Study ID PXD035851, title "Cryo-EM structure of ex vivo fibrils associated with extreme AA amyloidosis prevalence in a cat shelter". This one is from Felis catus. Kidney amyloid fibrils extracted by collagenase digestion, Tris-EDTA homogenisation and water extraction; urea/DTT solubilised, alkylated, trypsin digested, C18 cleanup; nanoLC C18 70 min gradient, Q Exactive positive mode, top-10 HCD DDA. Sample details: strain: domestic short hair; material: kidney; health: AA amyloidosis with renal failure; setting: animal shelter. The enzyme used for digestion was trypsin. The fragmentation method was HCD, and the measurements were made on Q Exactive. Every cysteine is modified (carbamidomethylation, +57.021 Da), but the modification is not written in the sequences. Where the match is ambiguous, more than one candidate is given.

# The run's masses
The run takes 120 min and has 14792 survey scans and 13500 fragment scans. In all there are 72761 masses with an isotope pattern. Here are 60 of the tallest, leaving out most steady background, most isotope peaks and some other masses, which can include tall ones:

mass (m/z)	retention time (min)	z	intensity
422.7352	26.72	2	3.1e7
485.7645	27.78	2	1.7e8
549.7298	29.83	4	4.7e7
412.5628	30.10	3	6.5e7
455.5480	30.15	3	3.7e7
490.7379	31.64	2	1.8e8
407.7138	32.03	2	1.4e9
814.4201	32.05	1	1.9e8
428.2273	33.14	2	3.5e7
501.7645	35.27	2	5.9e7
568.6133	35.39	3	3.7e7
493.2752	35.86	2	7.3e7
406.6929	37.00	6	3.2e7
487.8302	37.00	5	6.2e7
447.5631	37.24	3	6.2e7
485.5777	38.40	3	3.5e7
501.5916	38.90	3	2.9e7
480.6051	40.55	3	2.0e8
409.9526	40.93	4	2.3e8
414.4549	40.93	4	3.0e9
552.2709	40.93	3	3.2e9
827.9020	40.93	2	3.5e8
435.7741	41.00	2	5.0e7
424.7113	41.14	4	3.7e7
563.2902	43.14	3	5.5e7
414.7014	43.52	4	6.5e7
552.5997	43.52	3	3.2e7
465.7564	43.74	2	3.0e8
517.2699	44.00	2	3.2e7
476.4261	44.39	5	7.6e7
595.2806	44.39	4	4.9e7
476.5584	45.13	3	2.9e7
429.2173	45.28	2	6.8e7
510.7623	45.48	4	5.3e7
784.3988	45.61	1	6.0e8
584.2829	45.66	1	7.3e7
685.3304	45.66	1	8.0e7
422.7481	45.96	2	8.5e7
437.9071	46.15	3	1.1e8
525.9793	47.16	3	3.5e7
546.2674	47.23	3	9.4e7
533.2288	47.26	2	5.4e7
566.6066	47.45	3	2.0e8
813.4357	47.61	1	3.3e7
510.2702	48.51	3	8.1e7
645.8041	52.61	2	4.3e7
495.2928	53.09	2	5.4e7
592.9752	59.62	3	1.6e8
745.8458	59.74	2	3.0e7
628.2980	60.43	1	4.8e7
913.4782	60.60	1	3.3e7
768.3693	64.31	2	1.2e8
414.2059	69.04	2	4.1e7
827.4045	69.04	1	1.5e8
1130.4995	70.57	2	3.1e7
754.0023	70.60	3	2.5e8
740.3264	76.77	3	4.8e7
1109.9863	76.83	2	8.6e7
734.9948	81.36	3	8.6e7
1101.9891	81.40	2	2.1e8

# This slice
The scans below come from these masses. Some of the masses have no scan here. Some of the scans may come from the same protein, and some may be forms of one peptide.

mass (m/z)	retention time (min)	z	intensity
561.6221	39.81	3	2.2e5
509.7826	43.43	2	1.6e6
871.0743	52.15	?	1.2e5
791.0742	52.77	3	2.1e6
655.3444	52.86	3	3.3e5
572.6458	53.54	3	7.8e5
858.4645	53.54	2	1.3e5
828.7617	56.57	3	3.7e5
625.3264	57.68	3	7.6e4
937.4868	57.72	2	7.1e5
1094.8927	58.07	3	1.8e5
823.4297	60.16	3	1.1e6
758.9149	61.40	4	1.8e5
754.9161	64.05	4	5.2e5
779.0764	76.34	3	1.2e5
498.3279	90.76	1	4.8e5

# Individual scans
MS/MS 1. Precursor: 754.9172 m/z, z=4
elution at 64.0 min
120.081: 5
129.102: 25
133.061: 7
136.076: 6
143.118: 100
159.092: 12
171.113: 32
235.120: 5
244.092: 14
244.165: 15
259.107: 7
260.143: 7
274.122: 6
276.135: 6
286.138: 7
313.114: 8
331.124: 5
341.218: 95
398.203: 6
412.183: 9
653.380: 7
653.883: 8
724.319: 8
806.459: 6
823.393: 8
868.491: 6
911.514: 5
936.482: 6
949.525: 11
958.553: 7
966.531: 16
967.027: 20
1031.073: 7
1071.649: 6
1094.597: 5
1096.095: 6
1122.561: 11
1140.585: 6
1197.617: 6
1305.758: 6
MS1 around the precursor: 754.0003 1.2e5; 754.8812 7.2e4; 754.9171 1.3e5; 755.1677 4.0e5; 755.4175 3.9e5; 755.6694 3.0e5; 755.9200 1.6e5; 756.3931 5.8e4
Plausible peptides: {"AVDQSVLLMKPEAELSPHLVYELLPPK": "probable"}
Peak assignments:
y1-H2O 129.10
imm. Y 136.08
a2 143.12
b2 171.11
internal PH 235.12
internal DQ 244.09
y2 244.17
internal MK 260.14
b3 286.14
internal DQS-H2O 313.11
internal DQS 331.12
y3 341.22
y11^2 653.38
y11^2+i 653.88
y21^3 806.46
y23^3 868.49
y25^3 949.53
y8 958.55
y17^2 966.53
y17^2+i 967.03
y9 1071.65
y19^2 1096.10
y11 1305.76

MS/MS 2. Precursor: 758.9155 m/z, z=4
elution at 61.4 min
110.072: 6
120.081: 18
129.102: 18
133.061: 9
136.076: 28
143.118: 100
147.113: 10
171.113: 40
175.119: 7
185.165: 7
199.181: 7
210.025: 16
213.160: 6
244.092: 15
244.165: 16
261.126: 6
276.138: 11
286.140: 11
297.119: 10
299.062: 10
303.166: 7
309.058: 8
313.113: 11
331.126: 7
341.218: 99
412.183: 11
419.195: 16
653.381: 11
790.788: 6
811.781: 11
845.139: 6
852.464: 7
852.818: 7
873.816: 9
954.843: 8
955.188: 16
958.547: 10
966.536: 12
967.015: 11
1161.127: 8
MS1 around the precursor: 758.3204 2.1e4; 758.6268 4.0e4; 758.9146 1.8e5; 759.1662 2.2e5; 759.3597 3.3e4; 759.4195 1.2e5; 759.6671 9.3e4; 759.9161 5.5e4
Compared with scan 1, this peptide measures about 15.99 Da heavier. The peaks in common include that scan's b2, b3, y2, y3, y8, y11^2 and y17^2. Shifted by that mass, divided by the ion's charge: that scan's y21^3 to 811.78, y23^3 to 873.82, y25^3 to 954.84.
Plausible peptides: {"AVDQSVLLM[Oxidation]KPEAELSPHLVYELLPPK": "probable"}
Peak assignments:
imm. H 110.07
y1-H2O 129.10
imm. Y 136.08
a2 143.12
y1 147.11
b2 171.11
internal VL-CO 185.17
internal VL 213.16
internal DQ 244.09
y2 244.17
internal LM[Oxidation] 261.13
internal M[Oxidation]K 276.14
b3 286.14
internal DQS-H2O 313.11
internal DQS 331.13
y3 341.22
y11^2 653.38
y21^3 811.78
y23^3 873.82
y25^3 954.84
y8 958.55
y17^2 966.54

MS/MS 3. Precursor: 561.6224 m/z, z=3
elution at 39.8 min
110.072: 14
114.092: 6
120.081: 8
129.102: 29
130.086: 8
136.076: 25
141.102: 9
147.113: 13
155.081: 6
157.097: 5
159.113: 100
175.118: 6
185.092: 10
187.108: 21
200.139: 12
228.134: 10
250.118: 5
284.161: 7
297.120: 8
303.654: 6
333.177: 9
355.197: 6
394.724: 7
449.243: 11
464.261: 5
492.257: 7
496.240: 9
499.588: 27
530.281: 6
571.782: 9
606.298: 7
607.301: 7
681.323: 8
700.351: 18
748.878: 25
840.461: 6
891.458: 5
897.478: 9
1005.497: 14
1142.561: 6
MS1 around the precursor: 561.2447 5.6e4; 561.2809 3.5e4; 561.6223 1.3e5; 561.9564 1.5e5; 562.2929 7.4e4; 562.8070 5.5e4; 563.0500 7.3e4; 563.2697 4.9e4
Plausible peptides: {"SVPSVAHGGPLNAYGEK": "secure"}
Peak assignments:
imm. H 110.07
y1-H2O 129.10
y1-NH3 130.09
imm. Y 136.08
y1 147.11
internal GP 155.08
internal PS-CO 157.10
a2 159.11
internal PS 185.09
b2 187.11
internal LN-CO 200.14
internal LN 228.13
b3 284.16
y3 333.18
internal PSVA 355.20
internal PSVAH 492.26
y4 496.24
y15^3 499.59
y11^2 571.78
y12^2 607.30
y6 681.32
y14^2 700.35
y15^2 748.88
y8 891.46
y10 1005.50
y11 1142.56

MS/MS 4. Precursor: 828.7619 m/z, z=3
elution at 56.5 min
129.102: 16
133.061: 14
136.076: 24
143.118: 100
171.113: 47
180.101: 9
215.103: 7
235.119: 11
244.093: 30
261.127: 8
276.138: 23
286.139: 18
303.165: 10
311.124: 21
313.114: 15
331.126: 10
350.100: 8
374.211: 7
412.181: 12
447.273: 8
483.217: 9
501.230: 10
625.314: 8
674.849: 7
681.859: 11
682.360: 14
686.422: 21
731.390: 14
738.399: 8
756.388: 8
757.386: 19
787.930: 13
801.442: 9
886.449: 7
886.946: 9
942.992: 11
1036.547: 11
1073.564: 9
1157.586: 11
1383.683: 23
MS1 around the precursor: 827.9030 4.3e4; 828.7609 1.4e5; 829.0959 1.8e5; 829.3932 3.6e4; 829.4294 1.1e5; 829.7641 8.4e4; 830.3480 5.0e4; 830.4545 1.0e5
Plausible peptides: {"AVDQSVLLM[Oxidation]KPEAELSPHLVYE": "probable"}
Peak assignments:
imm. Y 136.08
a2 143.12
b2 171.11
internal VD 215.10
internal PH 235.12
internal DQ 244.09
internal LM[Oxidation] 261.13
internal M[Oxidation]K 276.14
b3 286.14
y2 311.12
internal DQS-H2O 313.11
internal DQS 331.13
internal LLM[Oxidation] 374.21
internal PHLV 447.27
b5-H2O 483.22
b5 501.23
y13^2 756.39
y6 757.39
y15^2 886.45
y15^2+i 886.95
y16^2 942.99
y10 1157.59
y12 1383.68

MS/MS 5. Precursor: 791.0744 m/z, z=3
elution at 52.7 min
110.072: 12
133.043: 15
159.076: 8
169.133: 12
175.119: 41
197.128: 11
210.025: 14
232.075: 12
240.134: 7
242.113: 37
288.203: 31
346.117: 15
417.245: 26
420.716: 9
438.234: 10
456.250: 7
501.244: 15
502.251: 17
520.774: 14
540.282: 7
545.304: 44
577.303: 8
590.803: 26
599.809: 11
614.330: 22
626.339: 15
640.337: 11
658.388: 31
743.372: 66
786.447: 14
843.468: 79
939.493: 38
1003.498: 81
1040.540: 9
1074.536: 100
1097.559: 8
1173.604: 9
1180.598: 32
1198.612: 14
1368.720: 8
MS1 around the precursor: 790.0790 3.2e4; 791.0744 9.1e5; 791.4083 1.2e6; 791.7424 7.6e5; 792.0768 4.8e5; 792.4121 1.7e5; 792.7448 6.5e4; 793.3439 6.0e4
Plausible peptides: {"SYLHLEPVTGTVACGQIQEIR": "secure"}
Peak assignments:
imm. H 110.07
imm. C(cam) 133.04
internal TG 159.08
internal PV-CO 169.13
y1 175.12
internal PV 197.13
internal AC 232.08
y2 288.20
internal CGQ 346.12
y3 417.25
b7^2 420.72
b4 501.24
y8^2 502.25
b9^2 520.77
b10-H2O^2 540.28
y4 545.30
b11-H2O^2 590.80
b11^2 599.81
b5 614.33
b12-H2O^2 640.34
y5 658.39
b6 743.37
y6 786.45
y7 843.47
b8 939.49
y8 1003.50
b9 1040.54
y9 1074.54
b10 1097.56
y10 1173.60
b11-H2O 1180.60
b11 1198.61
b13 1368.72

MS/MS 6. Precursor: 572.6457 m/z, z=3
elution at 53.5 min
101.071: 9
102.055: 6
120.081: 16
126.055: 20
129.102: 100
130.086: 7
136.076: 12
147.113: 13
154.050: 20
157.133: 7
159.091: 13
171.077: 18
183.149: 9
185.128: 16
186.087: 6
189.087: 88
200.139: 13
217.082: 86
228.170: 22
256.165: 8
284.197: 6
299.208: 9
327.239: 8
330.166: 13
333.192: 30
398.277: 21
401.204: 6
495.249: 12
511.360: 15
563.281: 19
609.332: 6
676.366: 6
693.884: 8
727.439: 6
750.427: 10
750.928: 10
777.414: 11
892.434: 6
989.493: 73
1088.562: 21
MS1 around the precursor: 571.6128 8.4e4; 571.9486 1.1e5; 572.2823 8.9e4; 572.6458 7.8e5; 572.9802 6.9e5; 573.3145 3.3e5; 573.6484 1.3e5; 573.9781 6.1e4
Plausible peptides: {"SELAVKVPDTITEWK": "secure"}
Peak assignments:
imm. E 102.06
y1-H2O 129.10
y1-NH3 130.09
y1 147.11
internal LA-CO 157.13
imm. W 159.09
internal LA 185.13
a2 189.09
b2 217.08
internal VK 228.17
internal LAV 284.20
internal AVK 299.21
internal VKV 327.24
b3 330.17
y2 333.19
internal AVKV 398.28
b4 401.20
y8^2 495.25
y4 563.28
y5 676.37
y12^2 693.88
b7 727.44
y13^2 750.43
y13^2+i 750.93
y6 777.41
y7 892.43
y8 989.49
y9 1088.56

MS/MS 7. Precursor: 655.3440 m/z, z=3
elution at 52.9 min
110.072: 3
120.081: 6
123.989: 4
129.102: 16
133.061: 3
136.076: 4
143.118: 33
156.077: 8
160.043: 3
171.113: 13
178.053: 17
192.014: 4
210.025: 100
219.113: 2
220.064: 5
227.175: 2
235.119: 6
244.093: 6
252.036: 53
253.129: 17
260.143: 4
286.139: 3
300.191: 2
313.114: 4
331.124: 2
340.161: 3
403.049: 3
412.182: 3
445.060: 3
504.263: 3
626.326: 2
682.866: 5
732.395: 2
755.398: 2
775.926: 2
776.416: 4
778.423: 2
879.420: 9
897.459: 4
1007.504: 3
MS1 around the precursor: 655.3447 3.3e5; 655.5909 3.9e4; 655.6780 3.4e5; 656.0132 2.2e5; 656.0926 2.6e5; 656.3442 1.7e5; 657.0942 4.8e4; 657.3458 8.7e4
Relative to scan 1, this peptide measures about 1052.63 Da lighter. Shared peaks include that scan's b2 and b3. Moved by the same mass: that scan's y11 to 253.13 (y2 here).
Plausible peptides: {"AVDQSVLLMKPEAELSPH": "secure"}
Peak assignments:
imm. H 110.07
a2 143.12
y1 156.08
b2 171.11
y2-H2O 235.12
y2 253.13
b3 286.14
internal SVL 300.19
internal DQS-H2O 313.11
internal DQS 331.12
y3 340.16
y9^2 504.26
y11^2 626.33
y12^2 682.87
y13^2 732.40
y8 879.42
y16^2 897.46

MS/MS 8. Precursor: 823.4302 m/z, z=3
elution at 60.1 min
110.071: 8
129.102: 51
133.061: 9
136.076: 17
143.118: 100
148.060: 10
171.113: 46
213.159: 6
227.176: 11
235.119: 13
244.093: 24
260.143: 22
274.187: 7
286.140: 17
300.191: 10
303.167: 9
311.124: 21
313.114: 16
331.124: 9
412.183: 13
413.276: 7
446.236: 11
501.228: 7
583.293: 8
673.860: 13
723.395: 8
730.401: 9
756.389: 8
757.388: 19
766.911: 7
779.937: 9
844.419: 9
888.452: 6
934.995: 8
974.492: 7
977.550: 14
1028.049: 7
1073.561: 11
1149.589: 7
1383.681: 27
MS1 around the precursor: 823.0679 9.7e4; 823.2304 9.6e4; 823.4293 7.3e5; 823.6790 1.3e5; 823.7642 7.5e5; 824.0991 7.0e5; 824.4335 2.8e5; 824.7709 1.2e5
Compared with scan 4, the neutral mass is about 16.00 Da lighter. Shared peaks include scan 4's b2, b3, b5, y2, y6 and y12. Shifted by that mass, divided by the ion's charge: that scan's y16^2 to 935.00.
Plausible peptides: {"AVDQSVLLMKPEAELSPHLVYE": "secure"}
Peak assignments:
imm. H 110.07
imm. Y 136.08
a2 143.12
y1 148.06
b2 171.11
internal VL 213.16
internal LL 227.18
internal PH 235.12
internal DQ 244.09
internal MK 260.14
b3 286.14
internal SVL 300.19
y2 311.12
internal DQS-H2O 313.11
internal DQS 331.12
internal SVLL 413.28
b5 501.23
b14^2 756.39
y6 757.39
y7 844.42
y16^2 935.00
y18^2 1028.05
y20^2 1149.59
y12 1383.68

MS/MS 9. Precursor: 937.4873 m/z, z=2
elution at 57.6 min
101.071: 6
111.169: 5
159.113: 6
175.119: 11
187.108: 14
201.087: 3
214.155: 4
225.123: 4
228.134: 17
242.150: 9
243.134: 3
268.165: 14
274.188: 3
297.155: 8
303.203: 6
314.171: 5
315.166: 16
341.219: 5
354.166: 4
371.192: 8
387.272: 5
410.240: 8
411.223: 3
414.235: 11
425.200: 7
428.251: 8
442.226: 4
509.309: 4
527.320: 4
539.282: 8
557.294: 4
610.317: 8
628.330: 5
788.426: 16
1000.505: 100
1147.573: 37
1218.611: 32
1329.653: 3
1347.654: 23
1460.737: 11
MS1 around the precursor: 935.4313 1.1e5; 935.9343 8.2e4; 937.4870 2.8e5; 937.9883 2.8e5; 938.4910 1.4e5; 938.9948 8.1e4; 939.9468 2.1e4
Plausible peptides: {"VSVQLEAFPDNSAELVR": "secure"}
Peak assignments:
imm. Q 101.07
a2 159.11
y1 175.12
b2 187.11
internal EA 201.09
internal QL-CO 214.16
internal LE-H2O 225.12
internal VQ 228.13
internal QL 242.15
internal LE 243.13
b3-H2O 268.17
y2 274.19
internal SVQ-H2O 297.16
internal LEA 314.17
internal SVQ 315.17
internal VQL 341.22
internal QLE 371.19
y3 387.27
b4 414.24
internal SVQL 428.25
internal QLEA 442.23
b5-H2O 509.31
b5 527.32
y7 788.43
y9 1000.51
y10 1147.57
y11 1218.61
y12-H2O 1329.65
y12 1347.65
y13 1460.74

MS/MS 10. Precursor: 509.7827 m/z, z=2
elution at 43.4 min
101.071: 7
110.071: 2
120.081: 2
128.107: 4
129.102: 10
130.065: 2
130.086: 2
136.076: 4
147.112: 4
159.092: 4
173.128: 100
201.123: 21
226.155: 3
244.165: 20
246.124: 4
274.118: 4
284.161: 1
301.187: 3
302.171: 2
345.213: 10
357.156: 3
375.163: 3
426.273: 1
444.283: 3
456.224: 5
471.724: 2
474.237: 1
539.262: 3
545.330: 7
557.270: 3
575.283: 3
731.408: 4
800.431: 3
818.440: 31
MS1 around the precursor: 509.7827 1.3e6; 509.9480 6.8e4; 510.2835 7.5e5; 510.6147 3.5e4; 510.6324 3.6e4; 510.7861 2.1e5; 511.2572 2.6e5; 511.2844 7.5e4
Plausible peptides: {"TVSWTVTPK": "secure"}
Peak assignments:
y1-H2O 129.10
y1-NH3 130.09
y1 147.11
imm. W 159.09
a2 173.13
b2 201.12
y2-H2O 226.16
y2 244.17
internal SW-CO 246.12
internal SW 274.12
internal TVT-H2O 284.16
internal TVT 302.17
y3 345.21
internal SWT-H2O 357.16
internal SWT 375.16
y4-H2O 426.27
y4 444.28
b4-H2O 456.22
b4 474.24
y5 545.33
b5-H2O 557.27
b5 575.28
y6 731.41
y7-H2O 800.43
y7 818.44

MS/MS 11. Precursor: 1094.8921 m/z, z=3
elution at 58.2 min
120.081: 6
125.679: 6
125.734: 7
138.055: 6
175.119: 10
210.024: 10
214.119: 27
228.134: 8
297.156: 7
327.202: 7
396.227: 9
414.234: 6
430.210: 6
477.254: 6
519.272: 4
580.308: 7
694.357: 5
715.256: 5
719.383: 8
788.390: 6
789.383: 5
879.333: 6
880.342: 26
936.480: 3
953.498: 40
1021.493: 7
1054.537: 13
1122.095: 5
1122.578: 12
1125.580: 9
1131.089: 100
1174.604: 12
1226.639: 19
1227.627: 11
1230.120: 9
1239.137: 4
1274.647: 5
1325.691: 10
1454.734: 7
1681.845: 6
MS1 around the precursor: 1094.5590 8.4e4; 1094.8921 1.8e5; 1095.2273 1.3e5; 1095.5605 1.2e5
Plausible peptides: {"VNLSFSSAQSPPASNINLEVTATPHSLCALR with an M+1 precursor": "probable"}
Peak assignments:
imm. F 120.08
y1 175.12
b2 214.12
internal NL 228.13
b3 327.20
b4-H2O 396.23
b4 414.23
y8^2 477.25
y4 519.27
internal PPASNI 580.31
y6 719.38
b8-H2O 788.39
b8-NH3 789.38
y8-NH3 936.48
y8 953.50
b10 1021.49
y9 1054.54
y21-H2O^2 1122.10
y21-NH3^2 1122.58
y10 1125.58
y21^2 1131.09
y22^2 1174.60
y11 1226.64
y23-NH3^2 1230.12
y12 1325.69
y13 1454.73

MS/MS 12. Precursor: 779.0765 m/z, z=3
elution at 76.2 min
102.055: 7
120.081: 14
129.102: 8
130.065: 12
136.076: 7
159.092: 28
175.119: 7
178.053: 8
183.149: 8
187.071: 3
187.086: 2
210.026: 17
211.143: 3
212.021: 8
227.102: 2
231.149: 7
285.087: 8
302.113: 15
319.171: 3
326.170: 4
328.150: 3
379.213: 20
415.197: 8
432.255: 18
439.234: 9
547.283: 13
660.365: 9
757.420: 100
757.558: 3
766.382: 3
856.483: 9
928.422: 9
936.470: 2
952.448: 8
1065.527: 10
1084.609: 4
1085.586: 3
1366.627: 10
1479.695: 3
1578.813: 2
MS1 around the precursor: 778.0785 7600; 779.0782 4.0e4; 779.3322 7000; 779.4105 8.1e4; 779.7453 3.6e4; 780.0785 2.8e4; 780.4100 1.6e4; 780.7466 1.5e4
Plausible peptides: {"KYFPETWIWDLVPLDLSGR": "secure"}
Peak assignments:
imm. E 102.06
imm. F 120.08
imm. Y 136.08
imm. W 159.09
y1 175.12
internal PL-CO 183.15
internal PL 211.14
internal PE 227.10
internal WD 302.11
y3 319.17
internal PLD 326.17
internal PET 328.15
y7^2 379.21
internal IWD 415.20
y4 432.26
b3 439.23
y5 547.28
y6 660.37
y7 757.42
b6 766.38
y8 856.48
b7 952.45
b8 1065.53
y10 1084.61
b10 1366.63
b12 1578.81

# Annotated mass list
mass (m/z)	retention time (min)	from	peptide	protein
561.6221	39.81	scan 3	SVPSVAHGGPLNAYGEK	PZP
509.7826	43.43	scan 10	TVSWTVTPK	PZP
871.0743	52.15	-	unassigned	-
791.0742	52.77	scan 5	SYLHLEPVTGTVACGQIQEIR	PZP
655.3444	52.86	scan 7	AVDQSVLLMKPEAELSPH	PZP
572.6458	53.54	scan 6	SELAVKVPDTITEWK	PZP
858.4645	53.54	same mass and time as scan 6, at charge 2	SELAVKVPDTITEWK	PZP
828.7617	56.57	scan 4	AVDQSVLLM[Oxidation]KPEAELSPHLVYE	PZP
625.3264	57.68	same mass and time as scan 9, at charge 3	VSVQLEAFPDNSAELVR	PZP
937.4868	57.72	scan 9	VSVQLEAFPDNSAELVR	PZP
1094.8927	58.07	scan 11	VNLSFSSAQSPPASNINLEVTATPHSLCALR with an M+1 precursor	PZP
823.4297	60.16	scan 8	AVDQSVLLMKPEAELSPHLVYE	PZP
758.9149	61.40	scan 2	AVDQSVLLM[Oxidation]KPEAELSPHLVYELLPPK	PZP
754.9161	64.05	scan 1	AVDQSVLLMKPEAELSPHLVYELLPPK	PZP
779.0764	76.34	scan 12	KYFPETWIWDLVPLDLSGR	PZP
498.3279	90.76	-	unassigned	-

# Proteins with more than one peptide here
- Scans 1, 2, 3, 4, 5, 6, 7, 8, 9, 10, 11 and 12: 10 peptides of Pregnancy zone protein-like (PZP, A0ABI7YCX2). These scans cover residues 455-475, 566-640, 740-773, 831-847 and 862-870 of its 1485 residues.